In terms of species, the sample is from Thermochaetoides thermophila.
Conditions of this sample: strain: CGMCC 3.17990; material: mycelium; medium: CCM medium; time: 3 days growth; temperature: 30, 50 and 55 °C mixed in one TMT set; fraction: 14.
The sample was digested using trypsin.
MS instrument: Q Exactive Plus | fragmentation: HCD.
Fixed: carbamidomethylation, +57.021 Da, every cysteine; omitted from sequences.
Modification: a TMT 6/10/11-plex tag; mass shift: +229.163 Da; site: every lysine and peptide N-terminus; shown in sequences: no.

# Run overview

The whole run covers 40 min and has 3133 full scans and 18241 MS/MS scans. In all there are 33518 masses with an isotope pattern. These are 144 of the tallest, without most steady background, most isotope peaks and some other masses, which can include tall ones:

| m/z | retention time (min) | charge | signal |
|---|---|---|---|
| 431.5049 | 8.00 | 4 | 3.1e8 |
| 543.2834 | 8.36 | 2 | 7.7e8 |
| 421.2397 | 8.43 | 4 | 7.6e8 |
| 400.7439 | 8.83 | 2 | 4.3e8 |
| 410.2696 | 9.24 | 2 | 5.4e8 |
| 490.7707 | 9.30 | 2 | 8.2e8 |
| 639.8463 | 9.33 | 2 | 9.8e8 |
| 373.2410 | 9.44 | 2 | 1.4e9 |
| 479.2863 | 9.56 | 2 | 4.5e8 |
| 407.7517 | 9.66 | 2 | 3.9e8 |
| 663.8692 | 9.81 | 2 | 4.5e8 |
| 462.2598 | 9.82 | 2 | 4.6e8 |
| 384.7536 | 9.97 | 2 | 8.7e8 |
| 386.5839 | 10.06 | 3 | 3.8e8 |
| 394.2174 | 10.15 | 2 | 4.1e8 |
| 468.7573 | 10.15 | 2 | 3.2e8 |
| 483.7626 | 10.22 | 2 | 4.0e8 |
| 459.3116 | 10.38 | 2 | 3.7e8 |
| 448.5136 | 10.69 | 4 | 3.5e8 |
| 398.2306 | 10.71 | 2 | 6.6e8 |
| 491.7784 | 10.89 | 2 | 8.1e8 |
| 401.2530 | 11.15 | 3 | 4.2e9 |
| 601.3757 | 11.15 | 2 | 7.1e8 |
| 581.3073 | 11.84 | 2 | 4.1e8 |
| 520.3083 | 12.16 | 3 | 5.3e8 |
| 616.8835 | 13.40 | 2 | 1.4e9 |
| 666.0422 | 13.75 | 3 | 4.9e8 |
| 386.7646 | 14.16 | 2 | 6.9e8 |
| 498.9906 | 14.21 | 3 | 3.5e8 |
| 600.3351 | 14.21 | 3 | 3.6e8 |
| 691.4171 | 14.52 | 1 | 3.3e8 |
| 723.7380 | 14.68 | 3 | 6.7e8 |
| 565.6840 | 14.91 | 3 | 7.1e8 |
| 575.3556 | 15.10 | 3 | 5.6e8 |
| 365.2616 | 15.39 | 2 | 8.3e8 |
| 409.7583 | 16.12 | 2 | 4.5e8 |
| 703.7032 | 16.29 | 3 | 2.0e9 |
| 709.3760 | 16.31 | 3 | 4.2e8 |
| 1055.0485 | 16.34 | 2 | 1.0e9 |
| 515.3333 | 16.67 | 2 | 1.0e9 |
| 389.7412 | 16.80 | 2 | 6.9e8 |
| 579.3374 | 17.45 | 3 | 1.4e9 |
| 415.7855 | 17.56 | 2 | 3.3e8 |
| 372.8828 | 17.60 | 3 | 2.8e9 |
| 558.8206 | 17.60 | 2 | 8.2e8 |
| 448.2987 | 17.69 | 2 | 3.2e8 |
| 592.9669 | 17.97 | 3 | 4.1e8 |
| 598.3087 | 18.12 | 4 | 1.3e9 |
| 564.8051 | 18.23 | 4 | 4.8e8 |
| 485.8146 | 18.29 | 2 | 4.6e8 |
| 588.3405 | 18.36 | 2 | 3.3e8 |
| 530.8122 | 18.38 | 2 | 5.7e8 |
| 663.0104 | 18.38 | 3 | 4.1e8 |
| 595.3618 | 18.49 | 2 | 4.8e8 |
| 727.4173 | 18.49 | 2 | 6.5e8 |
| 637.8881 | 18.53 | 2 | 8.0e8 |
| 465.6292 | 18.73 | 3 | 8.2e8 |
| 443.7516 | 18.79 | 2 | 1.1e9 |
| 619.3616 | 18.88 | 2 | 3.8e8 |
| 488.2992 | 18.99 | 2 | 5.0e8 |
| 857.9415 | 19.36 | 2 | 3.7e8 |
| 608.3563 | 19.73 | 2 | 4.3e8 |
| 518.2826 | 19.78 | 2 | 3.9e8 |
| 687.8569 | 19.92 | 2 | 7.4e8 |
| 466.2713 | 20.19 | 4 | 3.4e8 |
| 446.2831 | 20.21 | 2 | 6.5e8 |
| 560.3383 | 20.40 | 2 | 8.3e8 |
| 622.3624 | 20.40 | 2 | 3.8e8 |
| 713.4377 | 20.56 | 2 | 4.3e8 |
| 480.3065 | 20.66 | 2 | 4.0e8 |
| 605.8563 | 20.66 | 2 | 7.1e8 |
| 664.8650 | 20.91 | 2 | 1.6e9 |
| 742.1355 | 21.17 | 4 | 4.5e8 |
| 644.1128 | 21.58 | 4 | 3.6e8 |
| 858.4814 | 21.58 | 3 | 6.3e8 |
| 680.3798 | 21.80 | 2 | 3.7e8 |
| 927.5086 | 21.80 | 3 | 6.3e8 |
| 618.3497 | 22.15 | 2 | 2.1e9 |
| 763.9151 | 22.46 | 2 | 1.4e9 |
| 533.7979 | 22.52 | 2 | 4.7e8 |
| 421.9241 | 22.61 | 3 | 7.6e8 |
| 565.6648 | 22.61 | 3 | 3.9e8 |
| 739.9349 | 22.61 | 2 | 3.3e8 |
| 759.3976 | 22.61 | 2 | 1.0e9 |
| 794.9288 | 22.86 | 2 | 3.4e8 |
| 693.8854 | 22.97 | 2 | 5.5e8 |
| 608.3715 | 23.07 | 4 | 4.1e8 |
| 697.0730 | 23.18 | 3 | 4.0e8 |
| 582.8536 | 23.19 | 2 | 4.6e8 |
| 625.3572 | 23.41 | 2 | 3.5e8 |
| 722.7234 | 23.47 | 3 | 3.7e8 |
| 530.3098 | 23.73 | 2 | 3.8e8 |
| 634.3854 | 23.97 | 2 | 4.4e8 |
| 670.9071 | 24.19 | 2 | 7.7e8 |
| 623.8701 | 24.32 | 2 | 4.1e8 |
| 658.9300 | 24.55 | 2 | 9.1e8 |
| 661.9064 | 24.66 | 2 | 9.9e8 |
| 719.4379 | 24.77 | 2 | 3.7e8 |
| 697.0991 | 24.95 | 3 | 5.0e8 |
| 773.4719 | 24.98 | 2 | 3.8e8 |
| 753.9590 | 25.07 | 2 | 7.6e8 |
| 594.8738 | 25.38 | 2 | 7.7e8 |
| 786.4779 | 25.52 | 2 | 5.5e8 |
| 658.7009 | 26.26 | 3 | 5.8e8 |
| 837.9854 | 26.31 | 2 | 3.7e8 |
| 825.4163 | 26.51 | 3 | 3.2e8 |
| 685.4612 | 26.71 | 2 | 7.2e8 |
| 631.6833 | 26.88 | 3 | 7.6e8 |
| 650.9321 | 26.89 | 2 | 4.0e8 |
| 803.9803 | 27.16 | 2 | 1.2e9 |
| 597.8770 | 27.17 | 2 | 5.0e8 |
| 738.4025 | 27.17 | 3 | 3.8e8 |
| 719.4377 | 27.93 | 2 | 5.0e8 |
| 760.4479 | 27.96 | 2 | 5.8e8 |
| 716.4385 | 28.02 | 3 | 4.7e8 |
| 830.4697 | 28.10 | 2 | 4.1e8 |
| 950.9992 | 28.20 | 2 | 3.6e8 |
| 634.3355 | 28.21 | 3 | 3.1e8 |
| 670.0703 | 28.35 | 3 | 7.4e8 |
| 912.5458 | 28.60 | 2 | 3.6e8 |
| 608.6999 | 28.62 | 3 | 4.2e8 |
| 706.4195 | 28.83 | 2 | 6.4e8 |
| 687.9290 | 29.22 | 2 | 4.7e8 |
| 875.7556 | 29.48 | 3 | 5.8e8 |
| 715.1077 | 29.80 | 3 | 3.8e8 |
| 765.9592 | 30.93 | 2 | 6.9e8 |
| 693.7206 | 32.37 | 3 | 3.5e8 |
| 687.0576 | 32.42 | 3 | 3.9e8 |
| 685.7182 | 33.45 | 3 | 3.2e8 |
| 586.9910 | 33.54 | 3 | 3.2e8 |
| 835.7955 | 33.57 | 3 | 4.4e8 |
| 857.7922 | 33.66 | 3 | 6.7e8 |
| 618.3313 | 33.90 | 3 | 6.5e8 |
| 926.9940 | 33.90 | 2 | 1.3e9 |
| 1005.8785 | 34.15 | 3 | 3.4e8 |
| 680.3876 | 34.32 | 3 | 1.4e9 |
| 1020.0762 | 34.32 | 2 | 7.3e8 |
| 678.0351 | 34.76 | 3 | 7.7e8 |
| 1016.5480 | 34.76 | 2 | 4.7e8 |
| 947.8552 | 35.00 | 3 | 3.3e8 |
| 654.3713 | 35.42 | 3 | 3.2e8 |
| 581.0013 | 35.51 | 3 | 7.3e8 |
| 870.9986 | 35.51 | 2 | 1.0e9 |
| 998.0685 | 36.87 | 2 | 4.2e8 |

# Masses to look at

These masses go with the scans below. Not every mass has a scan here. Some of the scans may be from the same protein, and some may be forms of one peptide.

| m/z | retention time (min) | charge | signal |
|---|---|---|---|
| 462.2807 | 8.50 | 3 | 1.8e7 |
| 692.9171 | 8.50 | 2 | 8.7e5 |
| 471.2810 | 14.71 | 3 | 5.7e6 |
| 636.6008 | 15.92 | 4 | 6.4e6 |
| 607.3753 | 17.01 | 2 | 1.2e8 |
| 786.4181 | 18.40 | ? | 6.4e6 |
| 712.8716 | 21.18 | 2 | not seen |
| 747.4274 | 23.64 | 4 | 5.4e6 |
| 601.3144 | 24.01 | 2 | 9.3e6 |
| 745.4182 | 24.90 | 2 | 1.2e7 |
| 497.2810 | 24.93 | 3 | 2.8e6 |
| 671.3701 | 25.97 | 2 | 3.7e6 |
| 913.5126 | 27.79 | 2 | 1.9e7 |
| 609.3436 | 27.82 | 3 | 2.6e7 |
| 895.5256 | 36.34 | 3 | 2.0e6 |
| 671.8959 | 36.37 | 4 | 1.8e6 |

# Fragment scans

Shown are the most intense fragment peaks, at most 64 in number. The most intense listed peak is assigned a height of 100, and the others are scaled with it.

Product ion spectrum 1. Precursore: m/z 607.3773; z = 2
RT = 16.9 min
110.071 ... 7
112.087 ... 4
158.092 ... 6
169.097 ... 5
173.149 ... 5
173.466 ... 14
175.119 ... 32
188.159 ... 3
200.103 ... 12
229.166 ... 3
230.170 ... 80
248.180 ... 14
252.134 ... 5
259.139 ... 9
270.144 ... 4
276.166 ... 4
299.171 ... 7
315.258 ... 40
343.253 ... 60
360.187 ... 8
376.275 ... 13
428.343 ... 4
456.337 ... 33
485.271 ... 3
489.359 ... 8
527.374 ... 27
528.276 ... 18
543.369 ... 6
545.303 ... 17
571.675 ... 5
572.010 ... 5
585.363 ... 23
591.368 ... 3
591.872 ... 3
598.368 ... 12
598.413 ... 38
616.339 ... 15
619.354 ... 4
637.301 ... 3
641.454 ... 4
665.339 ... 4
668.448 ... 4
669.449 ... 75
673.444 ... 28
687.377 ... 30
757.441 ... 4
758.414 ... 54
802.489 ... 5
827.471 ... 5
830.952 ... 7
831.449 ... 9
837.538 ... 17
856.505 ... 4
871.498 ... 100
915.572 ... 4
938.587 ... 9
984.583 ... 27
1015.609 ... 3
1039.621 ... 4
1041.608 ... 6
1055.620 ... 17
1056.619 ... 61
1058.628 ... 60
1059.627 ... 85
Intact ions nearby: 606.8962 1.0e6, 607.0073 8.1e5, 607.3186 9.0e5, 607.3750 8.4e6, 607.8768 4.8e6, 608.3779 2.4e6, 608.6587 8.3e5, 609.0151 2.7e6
Top hit: ILAAAPATTR
ID confidence: 99%
Other possibilities: n/a
From: Putative actin cortical patch component protein (CTHT_0046070, G0S9J1, Chaetomium thermophilum)
What each peak is: 112.087: imm R-NH3 | 158.092: y(1)-NH3 | 169.097: int(AP) | 175.119: y(1) | 230.170: intact tag | 252.134: int(PAT-H2O) | 259.139: y(2)-NH3 | 270.144: int(PAT) | 276.166: y(2) | 315.258: a(1) | 343.253: b(1) | 360.187: y(3)-NH3 | 428.343: a(2) | 456.337: b(2) | 527.374: b(3) | 528.276: y(5)-NH3 | 545.303: y(5) | 598.368: precursor-H2O++ | 598.413: b(4) | 616.339: y(6) | 641.454: a(5) | 669.449: b(5) | 687.377: y(7) | 758.414: y(8) | 837.538: b(7) | 871.498: y(9) | 938.587: b(8)

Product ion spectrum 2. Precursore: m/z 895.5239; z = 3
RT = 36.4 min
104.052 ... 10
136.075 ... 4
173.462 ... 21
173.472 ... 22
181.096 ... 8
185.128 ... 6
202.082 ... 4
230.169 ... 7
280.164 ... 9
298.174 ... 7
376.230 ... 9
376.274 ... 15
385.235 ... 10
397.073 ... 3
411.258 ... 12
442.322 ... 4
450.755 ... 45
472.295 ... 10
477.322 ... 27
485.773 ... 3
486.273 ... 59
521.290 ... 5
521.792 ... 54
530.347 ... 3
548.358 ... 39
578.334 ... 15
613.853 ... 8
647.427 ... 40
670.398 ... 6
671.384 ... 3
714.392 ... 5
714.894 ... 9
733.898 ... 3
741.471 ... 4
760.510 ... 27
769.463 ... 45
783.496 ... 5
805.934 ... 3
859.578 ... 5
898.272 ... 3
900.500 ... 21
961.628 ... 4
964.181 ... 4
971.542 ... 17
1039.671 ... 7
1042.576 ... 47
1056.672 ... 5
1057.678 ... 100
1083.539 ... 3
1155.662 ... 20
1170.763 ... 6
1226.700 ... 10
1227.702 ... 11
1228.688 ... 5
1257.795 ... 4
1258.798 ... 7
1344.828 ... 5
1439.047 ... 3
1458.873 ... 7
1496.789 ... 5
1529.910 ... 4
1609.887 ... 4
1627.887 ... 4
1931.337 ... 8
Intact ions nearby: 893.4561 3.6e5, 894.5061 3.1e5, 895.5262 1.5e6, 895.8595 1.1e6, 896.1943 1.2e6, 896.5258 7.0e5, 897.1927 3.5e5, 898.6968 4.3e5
Top hit: ELPTVMAALANSSLPTVLVATK
ID confidence: 98%
Other possibilities: n/a
From: Putative ras guanyl-nucleotide exchange factor (CTHT_0002130, G0RZ91, Chaetomium thermophilum)
What each peak is: 104.052: imm M | 185.128: int(AL) | 202.082: int(NS) | 230.169: intact tag | 280.164: int(PTV-H2O) | 298.174: int(PTV) | 376.274: y(1) | 411.258: int(LPTV) | 472.295: b(2) | 477.322: y(2) | 530.347: y(3)-H2O | 548.358: y(3) | 647.427: y(4) | 670.398: b(4) | 741.471: a(5) | 760.510: y(5) | 769.463: b(5) | 859.578: y(6) | 900.500: b(6) | 971.542: b(7) | 1039.671: y(8)-H2O | 1042.576: b(8) | 1057.678: y(8) | 1155.662: b(9) | 1170.763: y(9) | 1226.700: b(10) | 1227.702: b(10) M+1 | 1257.795: y(10) | 1258.798: y(10) M+1 | 1344.828: y(11) | 1458.873: y(12) | 1496.789: b(13)-H2O | 1529.910: y(13) | 1609.887: b(14)-H2O | 1627.887: b(14)

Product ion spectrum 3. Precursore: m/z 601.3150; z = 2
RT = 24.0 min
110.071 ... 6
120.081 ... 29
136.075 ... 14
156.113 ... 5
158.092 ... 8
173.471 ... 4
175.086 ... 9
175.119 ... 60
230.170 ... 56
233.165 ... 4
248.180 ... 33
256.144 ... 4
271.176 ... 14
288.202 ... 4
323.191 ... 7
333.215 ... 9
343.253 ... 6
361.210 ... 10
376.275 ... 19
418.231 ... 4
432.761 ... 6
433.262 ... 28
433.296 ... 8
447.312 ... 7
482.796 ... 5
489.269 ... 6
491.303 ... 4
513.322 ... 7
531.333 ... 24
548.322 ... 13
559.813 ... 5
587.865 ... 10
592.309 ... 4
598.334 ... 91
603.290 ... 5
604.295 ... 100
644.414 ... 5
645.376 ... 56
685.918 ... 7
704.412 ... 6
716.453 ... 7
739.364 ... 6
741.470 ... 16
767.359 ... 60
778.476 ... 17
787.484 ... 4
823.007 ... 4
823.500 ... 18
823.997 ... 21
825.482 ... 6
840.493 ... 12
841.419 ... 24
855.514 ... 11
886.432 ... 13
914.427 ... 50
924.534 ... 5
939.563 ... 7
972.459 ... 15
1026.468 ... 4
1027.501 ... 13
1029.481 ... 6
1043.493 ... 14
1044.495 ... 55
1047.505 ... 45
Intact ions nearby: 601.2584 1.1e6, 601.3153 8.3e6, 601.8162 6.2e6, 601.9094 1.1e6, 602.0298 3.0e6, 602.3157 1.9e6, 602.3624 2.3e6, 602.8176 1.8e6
Top hit: MGADYFIR
ID confidence: 99%
Other possibilities: n/a
From: Importin N-terminal domain-containing protein (CTHT_0061850, G0SFF4, Chaetomium thermophilum)
What each peak is: 120.081: imm F | 136.075: imm Y | 158.092: y(1)-NH3 | 175.119: y(1) | 230.170: intact tag | 271.176: y(2)-NH3 | 288.202: y(2) | 333.215: a(1) | 361.210: b(1) | 418.231: b(2) | 489.269: b(3) | 592.309: precursor-H2O++ | 598.334: y(4) | 604.295: b(4) | 739.364: a(5) | 767.359: b(5) | 841.419: y(7) | 886.432: a(6) | 914.427: b(6) | 1027.501: b(7)

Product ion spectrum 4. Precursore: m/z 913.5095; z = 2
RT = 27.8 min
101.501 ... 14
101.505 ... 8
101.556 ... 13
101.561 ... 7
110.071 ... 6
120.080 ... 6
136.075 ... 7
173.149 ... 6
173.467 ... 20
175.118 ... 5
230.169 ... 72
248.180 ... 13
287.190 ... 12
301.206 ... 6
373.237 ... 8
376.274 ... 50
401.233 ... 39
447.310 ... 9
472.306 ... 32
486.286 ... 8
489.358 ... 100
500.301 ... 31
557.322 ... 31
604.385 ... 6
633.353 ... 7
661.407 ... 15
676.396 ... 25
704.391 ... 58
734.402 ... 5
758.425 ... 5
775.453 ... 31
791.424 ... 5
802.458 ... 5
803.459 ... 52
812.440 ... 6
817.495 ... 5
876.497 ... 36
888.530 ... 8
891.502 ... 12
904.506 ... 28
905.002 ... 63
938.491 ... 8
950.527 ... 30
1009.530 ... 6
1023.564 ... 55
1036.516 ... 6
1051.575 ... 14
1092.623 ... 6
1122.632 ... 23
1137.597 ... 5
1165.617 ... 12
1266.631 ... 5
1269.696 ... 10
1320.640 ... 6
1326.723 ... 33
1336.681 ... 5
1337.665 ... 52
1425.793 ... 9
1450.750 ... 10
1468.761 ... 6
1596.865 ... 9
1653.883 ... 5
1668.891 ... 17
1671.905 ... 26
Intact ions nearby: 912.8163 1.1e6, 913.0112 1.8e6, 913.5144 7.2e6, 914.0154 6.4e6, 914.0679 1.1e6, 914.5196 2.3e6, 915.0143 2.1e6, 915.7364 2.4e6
Top hit: GNVGFVFTNGDLK
ID confidence: 99%
Other possibilities: n/a
From: 60S acidic ribosomal protein P0 (CTHT_0067070, G0SGP3, Chaetomium thermophilum)
What each peak is: 120.080: imm F | 230.169: intact tag | 287.190: b(1) | 373.237: a(2) | 376.274: y(1) | 401.233: b(2) | 472.306: a(3) | 489.358: y(2) | 500.301: b(3) | 557.322: b(4) | 604.385: y(3) | 661.407: y(4) | 676.396: a(5) | 704.391: b(5) | 758.425: y(5)-NH3 | 775.453: y(5) | 803.459: b(6) | 876.497: y(6) | 904.506: precursor-H2O++ | 905.002: precursor-NH3++ | 950.527: b(7) | 1023.564: y(7) | 1051.575: b(8) | 1122.632: y(8) | 1165.617: b(9) | 1269.696: y(9) | 1320.640: b(11)-NH3 | 1326.723: y(10) | 1337.665: b(11) | 1425.793: y(11) | 1450.750: b(12)

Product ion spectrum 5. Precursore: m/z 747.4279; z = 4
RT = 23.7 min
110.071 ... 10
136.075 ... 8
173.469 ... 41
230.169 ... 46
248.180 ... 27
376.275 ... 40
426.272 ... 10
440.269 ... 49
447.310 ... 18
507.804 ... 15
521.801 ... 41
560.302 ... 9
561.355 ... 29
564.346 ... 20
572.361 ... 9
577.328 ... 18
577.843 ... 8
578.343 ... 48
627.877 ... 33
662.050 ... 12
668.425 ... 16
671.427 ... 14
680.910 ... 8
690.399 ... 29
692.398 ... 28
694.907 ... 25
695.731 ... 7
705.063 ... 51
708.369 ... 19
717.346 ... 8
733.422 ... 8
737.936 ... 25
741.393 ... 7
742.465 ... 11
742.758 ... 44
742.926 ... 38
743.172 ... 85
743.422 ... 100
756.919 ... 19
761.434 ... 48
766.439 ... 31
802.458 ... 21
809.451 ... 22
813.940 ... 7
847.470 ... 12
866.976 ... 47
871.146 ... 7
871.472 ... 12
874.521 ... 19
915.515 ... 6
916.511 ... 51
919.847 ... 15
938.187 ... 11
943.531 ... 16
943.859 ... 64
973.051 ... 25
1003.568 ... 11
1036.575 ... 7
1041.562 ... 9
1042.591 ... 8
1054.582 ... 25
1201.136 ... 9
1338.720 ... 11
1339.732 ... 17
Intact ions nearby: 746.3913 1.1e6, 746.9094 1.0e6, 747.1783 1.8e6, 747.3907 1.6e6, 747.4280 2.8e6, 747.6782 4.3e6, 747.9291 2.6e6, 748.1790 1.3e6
Top hit: KYEYIVEENKELAENAK
ID confidence: 99%
Other possibilities: n/a
From: Probable dipeptidyl-aminopeptidase B (CTHT_0073090, G0SHR4, Chaetomium thermophilum)
What each peak is: 136.075: imm Y | 230.169: intact tag | 376.275: y(1) | 440.269: b(3)++ | 447.310: y(2) | 521.801: b(4)++ | 561.355: y(3) | 578.343: b(5)++ | 627.877: b(6)++ | 662.050: b(10)+++ | 671.427: int(KELA) | 680.910: y(8)++ | 690.399: y(4) | 692.398: b(7)++ | 705.063: b(11)+++ | 737.936: y(9)++ | 742.758: b(12)+++ | 742.926: precursor-H2O++++ | 743.172: precursor-NH3++++ | 743.422: y(5)-H2O | 756.919: b(8)++ | 761.434: y(5) | 766.439: b(13)+++ | 802.458: y(10)++ | 809.451: b(14)+++ | 813.940: b(9)++ | 847.470: b(15)+++ | 866.976: y(11)++ | 871.146: b(16)+++ | 871.472: b(16)+++ M+1 | 874.521: y(6) | 916.511: y(12)++ | 973.051: y(13)++ | 1003.568: y(7) | 1042.591: b(4) | 1054.582: y(14)++

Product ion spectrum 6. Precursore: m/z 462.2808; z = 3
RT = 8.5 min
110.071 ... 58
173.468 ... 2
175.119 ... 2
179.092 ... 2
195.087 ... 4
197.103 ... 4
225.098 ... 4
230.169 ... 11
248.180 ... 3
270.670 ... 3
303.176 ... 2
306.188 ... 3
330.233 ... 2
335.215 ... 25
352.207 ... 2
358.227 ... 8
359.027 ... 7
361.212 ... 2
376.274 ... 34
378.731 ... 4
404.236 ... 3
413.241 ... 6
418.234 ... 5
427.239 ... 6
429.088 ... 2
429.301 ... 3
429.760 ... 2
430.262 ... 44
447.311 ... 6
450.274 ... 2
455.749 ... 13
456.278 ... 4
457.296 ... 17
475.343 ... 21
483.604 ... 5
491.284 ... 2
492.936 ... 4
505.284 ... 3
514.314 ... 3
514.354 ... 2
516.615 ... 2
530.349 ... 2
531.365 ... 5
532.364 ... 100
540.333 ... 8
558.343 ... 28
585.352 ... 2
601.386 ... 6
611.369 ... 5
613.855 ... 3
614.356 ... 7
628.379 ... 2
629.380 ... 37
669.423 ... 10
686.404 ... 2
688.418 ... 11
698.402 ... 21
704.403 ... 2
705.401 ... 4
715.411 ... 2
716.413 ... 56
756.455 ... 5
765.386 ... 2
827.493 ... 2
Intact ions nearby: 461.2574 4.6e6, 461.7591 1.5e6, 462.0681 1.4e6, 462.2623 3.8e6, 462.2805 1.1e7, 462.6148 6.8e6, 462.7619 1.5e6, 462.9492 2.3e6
Top hit: GAVTASHGVK
ID confidence: 99%
Other possibilities: n/a
From: Importin N-terminal domain-containing protein (CTHT_0061850, G0SFF4, Chaetomium thermophilum)
What each peak is: 110.071: imm H | 195.087: int(HG) | 197.103: int(SH-CO) | 225.098: int(SH) | 230.169: intact tag | 330.233: a(2) | 335.215: y(4)++ | 358.227: b(2) | 376.274: y(1) | 378.731: y(5)++ | 418.234: b(7)-H2O++ | 427.239: b(7)++ | 429.301: a(3) | 455.749: b(8)++ | 456.278: precursor-H2O+++ | 457.296: b(3) | 475.343: y(2) | 505.284: b(9)++ | 514.354: y(3)-H2O | 530.349: a(4) | 532.364: y(3) | 540.333: b(4)-H2O | 558.343: b(4) | 601.386: a(5) | 611.369: b(5)-H2O | 629.380: b(5) | 669.423: y(4) | 688.418: a(6) | 698.402: b(6)-H2O | 716.413: b(6) | 756.455: y(5) | 827.493: y(6)

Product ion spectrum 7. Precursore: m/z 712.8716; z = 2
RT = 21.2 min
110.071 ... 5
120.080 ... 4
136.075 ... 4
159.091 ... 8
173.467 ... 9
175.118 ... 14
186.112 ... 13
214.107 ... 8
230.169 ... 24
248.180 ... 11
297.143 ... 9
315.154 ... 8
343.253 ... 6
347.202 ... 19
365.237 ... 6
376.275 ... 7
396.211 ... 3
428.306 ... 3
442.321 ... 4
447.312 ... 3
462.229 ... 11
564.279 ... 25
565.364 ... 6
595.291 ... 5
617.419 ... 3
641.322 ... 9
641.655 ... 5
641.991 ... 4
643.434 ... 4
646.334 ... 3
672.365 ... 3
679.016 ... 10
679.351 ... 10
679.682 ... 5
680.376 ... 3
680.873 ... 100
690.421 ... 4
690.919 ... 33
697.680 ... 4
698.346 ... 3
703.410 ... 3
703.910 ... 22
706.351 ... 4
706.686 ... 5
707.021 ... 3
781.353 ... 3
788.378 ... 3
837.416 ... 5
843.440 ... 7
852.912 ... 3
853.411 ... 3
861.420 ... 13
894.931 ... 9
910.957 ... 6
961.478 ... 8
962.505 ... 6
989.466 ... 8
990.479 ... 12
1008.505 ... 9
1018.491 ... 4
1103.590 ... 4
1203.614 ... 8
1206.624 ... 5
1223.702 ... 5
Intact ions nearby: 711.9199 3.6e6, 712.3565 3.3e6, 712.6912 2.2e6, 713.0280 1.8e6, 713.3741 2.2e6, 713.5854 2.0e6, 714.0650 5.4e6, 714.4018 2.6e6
Top hit: LQENEFLM[Oxidation]R
ID confidence: 90%
Other possibilities: n/a
From: Importin N-terminal domain-containing protein (CTHT_0061850, G0SFF4, Chaetomium thermophilum)
What each peak is: 120.080: imm F | 175.118: y(1) | 230.169: intact tag | 343.253: b(1) | 680.873: precursor-CH4SO++ | 843.440: b(5) | 1018.491: y(8)-CH4SO | 1103.590: b(7)

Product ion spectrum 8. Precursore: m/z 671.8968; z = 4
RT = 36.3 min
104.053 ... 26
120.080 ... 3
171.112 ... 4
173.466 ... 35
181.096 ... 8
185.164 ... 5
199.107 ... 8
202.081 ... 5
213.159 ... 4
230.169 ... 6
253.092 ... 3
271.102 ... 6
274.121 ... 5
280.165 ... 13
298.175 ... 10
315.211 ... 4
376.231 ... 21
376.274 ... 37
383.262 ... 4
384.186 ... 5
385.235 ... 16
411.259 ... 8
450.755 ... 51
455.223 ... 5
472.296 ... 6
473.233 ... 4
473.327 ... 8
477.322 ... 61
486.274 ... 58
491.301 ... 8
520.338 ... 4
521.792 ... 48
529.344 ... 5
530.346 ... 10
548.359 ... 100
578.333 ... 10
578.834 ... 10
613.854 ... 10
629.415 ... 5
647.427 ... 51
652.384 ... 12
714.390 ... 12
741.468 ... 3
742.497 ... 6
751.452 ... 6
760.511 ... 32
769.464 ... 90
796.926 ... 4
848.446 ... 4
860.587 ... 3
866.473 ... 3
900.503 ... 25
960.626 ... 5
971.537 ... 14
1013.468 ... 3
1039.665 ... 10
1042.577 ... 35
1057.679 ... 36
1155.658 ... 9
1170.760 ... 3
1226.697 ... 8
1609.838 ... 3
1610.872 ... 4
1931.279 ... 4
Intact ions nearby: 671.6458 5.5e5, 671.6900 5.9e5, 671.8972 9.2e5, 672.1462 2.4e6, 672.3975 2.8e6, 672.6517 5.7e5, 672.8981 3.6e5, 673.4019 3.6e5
Same neutral mass as scan 2, in a different charge state and at about the same time. The peaks in common include scan 2's b(10), y(1), y(2), y(3), y(4), y(5), y(8) and y(9).
Top hit: ELPTVMAALANSSLPTVLVATK
ID confidence: 99%
Other possibilities: n/a
From: Putative ras guanyl-nucleotide exchange factor (CTHT_0002130, G0RZ91, Chaetomium thermophilum)
What each peak is: 104.053: imm M | 171.112: int(VA) | 181.096: int(PT-H2O) | 185.164: int(VL-CO) | 199.107: int(PT) | 202.081: int(NS) | 213.159: int(VL) | 230.169: intact tag | 274.121: int(MAA) | 280.165: int(PTV-H2O) | 298.175: int(PTV) | 315.211: y(4)-H2O++ | 376.274: y(1) | 383.262: int(VLVA) | 411.259: int(LPTV) | 472.296: b(2) | 477.322: y(2) | 520.338: y(8)-H2O++ | 529.344: y(8)++ | 530.346: y(3)-H2O | 548.359: y(3) | 629.415: y(4)-H2O | 647.427: y(4) | 652.384: b(4)-H2O | 741.468: a(5) | 742.497: y(5)-H2O | 751.452: b(5)-H2O | 760.511: y(5) | 769.464: b(5) | 900.503: b(6) | 960.626: y(7) | 971.537: b(7) | 1039.665: y(8)-H2O | 1042.577: b(8) | 1057.679: y(8) | 1155.658: b(9) | 1170.760: y(9) | 1226.697: b(10) | 1610.872: b(14)-NH3

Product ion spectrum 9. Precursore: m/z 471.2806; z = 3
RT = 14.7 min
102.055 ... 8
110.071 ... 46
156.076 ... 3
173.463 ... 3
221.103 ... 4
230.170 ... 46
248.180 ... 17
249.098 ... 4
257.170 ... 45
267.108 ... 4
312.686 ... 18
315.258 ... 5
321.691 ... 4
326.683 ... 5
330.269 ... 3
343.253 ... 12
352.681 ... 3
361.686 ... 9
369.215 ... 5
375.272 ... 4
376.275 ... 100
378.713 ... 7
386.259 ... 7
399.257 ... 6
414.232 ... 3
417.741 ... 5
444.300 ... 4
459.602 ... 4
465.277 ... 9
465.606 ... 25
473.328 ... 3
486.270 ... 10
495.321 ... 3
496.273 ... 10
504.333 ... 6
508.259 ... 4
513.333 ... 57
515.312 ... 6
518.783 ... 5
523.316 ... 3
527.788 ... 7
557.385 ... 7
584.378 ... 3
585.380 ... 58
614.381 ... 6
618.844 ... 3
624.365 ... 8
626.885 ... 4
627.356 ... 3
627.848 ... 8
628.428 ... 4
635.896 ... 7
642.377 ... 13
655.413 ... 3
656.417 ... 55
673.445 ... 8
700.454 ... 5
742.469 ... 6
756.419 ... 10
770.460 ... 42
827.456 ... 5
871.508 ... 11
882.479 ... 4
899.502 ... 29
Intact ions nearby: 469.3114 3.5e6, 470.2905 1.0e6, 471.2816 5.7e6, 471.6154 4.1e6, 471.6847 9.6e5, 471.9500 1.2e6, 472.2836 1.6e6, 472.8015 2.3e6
Top hit: IELANEHK
ID confidence: 99%
Other possibilities: n/a
From: KH RNA-binding domain-containing protein (CTHT_0029580, G0S8E3, Chaetomium thermophilum)
What each peak is: 102.055: imm E | 110.071: imm H | 230.170: intact tag | 249.098: int(EH-H2O) | 257.170: y(2)++ | 267.108: int(EH) | 312.686: y(3)-H2O++ | 315.258: a(1) | 321.691: y(3)++ | 343.253: b(1) | 376.275: y(1) | 378.713: y(4)++ | 414.232: y(5)++ | 444.300: a(2) | 465.277: precursor-H2O+++ | 465.606: precursor-NH3+++ | 495.321: y(2)-H2O | 513.333: y(2) | 518.783: b(7)++ | 557.385: a(3) | 585.380: b(3) | 624.365: y(3)-H2O | 642.377: y(3) | 656.417: b(4) | 742.469: a(5) | 756.419: y(4) | 770.460: b(5) | 827.456: y(5) | 871.508: a(6) | 882.479: b(6)-NH3 | 899.502: b(6)

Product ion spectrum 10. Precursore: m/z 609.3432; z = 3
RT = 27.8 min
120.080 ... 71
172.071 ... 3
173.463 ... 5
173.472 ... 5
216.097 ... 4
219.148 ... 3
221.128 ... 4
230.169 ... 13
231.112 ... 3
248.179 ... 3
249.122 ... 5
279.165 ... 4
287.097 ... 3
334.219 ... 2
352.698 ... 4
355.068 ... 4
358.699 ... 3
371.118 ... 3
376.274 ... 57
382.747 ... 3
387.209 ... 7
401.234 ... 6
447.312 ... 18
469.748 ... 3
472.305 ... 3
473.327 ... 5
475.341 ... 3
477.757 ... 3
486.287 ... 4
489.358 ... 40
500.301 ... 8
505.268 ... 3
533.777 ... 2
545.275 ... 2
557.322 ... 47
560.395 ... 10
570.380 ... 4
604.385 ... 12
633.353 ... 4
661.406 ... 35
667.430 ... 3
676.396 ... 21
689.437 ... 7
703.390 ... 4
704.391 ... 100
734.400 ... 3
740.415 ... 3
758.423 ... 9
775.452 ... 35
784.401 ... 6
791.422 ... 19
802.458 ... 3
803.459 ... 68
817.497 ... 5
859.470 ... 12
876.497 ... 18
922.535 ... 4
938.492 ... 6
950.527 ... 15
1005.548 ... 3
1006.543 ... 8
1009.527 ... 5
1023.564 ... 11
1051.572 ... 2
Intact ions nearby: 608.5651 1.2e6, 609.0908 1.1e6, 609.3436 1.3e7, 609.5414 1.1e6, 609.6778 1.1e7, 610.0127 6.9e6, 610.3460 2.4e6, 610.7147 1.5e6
The same neutral mass as scan 4, at another charge and at about the same time. Recurring here: that scan's b(8), y(1), y(2), y(3), y(4), y(5), y(6) and y(7).
Top hit: GNVGFVFTNGDLK
ID confidence: 99%
Other possibilities: n/a
From: 60S acidic ribosomal protein P0 (CTHT_0067070, G0SGP3, Chaetomium thermophilum)
What each peak is: 120.080: imm F | 172.071: int(NG) | 216.097: int(TN) | 221.128: int(FT-CO) | 230.169: intact tag | 231.112: int(FT-H2O) | 249.122: int(FT) | 287.097: int(NGD) | 376.274: y(1) | 401.234: b(2) | 472.305: a(3) | 489.358: y(2) | 500.301: b(3) | 557.322: b(4) | 604.385: y(3) | 661.406: y(4) | 676.396: a(5) | 704.391: b(5) | 758.423: y(5)-NH3 | 775.452: y(5) | 803.459: b(6) | 859.470: y(6)-NH3 | 876.497: y(6) | 922.535: a(7) | 950.527: b(7) | 1005.548: y(7)-H2O | 1006.543: y(7)-NH3 | 1023.564: y(7) | 1051.572: b(8)
Probable second peptide in the scan: EADPAAVAAATAASELPPPPK/4 at m/z 608.84, with 473.327: y(2) | 545.275: b(3) | 570.380: y(3) | 667.430: y(4) | 784.401: b(6)

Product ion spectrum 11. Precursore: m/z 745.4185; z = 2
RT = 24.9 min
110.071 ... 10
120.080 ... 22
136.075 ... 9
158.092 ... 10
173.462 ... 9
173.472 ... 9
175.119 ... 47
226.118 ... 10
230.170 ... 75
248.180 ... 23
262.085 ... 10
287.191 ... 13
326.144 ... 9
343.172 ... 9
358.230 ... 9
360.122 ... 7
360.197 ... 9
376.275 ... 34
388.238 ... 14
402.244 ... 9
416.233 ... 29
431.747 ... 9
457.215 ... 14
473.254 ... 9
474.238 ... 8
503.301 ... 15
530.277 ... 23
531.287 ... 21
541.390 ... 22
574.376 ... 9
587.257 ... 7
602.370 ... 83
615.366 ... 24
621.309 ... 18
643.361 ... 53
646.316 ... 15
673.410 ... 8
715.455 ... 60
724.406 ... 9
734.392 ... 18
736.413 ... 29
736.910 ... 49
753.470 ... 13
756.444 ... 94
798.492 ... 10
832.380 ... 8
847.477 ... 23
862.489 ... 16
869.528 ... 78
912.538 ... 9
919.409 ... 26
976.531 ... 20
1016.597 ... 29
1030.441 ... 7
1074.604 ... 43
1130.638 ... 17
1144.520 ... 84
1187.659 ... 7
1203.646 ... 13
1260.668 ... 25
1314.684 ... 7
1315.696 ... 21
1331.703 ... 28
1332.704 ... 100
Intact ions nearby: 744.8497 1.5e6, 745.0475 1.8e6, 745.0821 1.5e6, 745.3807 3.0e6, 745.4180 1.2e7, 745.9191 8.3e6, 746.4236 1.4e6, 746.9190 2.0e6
Top hit: GEGGILLFNGQR
ID confidence: 99%
Other possibilities: n/a
From: Fumarate reductase (CTHT_0047930, G0SAV6, Chaetomium thermophilum)
What each peak is: 120.080: imm F | 158.092: y(1)-NH3 | 175.119: y(1) | 230.170: intact tag | 287.191: b(1) | 343.172: y(3)-NH3 | 360.197: y(3) | 388.238: a(2) | 416.233: b(2) | 457.215: y(4)-NH3 | 473.254: b(3) | 474.238: y(4) | 530.277: b(4) | 615.366: a(5) | 621.309: y(5) | 643.361: b(5) | 734.392: y(6) | 736.413: precursor-H2O++ | 736.910: precursor-NH3++ | 756.444: b(6) | 847.477: y(7) | 869.528: b(7) | 1016.597: b(8) | 1074.604: y(10) | 1130.638: b(9) | 1187.659: b(10) | 1203.646: y(11)

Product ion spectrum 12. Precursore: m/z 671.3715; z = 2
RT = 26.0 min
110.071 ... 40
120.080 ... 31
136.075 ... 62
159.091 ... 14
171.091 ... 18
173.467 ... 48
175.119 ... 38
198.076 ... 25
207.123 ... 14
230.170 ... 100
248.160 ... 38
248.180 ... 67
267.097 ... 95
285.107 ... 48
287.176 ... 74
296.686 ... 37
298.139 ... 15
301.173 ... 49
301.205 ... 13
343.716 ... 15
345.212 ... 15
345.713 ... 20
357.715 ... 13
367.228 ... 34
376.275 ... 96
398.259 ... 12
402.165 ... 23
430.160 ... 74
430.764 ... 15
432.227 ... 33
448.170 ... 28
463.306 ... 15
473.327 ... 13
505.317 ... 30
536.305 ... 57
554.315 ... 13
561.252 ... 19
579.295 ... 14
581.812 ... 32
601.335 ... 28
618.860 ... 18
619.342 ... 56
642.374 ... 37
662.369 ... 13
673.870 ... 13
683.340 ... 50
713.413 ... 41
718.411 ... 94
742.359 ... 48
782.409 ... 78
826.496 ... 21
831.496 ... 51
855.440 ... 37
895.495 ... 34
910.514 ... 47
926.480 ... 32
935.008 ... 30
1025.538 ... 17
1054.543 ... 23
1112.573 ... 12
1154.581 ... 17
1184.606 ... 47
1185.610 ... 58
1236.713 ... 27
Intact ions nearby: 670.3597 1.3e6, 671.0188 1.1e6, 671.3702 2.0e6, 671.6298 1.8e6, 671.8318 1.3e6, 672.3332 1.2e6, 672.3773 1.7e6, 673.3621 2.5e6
Top hit: SDFYLAQLR
ID confidence: 99%
Other possibilities: n/a
From: Hyphal anastamosis-8 protein (CTHT_0054360, G0SBQ0, Chaetomium thermophilum)
What each peak is: 120.080: imm F | 136.075: imm Y | 175.119: y(1) | 230.170: intact tag | 432.227: b(2) | 579.295: b(3) | 662.369: precursor-H2O++ | 742.359: b(4) | 855.440: b(5) | 910.514: y(7) | 926.480: b(6) | 1025.538: y(8) | 1054.543: b(7)

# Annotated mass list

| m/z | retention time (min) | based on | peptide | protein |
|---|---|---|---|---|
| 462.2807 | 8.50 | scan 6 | GAVTASHGVK | Importin N-terminal domain-containing protein (G0SFF4) |
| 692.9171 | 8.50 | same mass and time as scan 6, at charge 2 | GAVTASHGVK | Importin N-terminal domain-containing protein (G0SFF4) |
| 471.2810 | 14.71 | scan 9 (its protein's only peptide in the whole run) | IELANEHK | KH RNA-binding domain-containing protein (G0S8E3) (rests on one peptide) |
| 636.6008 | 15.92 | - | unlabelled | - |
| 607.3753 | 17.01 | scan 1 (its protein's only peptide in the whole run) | ILAAAPATTR | Putative actin cortical patch component protein (G0S9J1) (rests on one peptide) |
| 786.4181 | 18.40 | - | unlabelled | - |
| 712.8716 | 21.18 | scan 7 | LQENEFLM[Oxidation]R | Importin N-terminal domain-containing protein (G0SFF4) |
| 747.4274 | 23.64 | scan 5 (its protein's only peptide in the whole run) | KYEYIVEENKELAENAK | Probable dipeptidyl-aminopeptidase B (G0SHR4) (rests on one peptide) |
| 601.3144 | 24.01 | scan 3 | MGADYFIR | Importin N-terminal domain-containing protein (G0SFF4) |
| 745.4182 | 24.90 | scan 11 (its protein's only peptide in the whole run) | GEGGILLFNGQR | Fumarate reductase (G0SAV6) (rests on one peptide) |
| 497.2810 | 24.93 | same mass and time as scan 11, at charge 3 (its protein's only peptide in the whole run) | GEGGILLFNGQR | Fumarate reductase (G0SAV6) (rests on one peptide) |
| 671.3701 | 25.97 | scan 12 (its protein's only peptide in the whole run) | SDFYLAQLR | Hyphal anastamosis-8 protein (G0SBQ0) (rests on one peptide) |
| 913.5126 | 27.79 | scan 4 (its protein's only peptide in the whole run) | GNVGFVFTNGDLK | 60S acidic ribosomal protein P0 (G0SGP3) (rests on one peptide) |
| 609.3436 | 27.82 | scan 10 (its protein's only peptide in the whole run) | GNVGFVFTNGDLK | 60S acidic ribosomal protein P0 (G0SGP3) (rests on one peptide) |
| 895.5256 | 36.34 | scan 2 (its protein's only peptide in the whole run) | ELPTVMAALANSSLPTVLVATK | Putative ras guanyl-nucleotide exchange factor (G0RZ91) (rests on one peptide) |
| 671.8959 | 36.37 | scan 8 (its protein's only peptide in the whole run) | ELPTVMAALANSSLPTVLVATK | Putative ras guanyl-nucleotide exchange factor (G0RZ91) (rests on one peptide) |

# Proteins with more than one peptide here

- Scans 3, 6 and 7: 3 peptides of Importin N-terminal domain-containing protein (CTHT_0061850, G0SFF4, Chaetomium thermophilum). These scans cover residues 433-442, 561-569 and 795-802 of its 958 residues.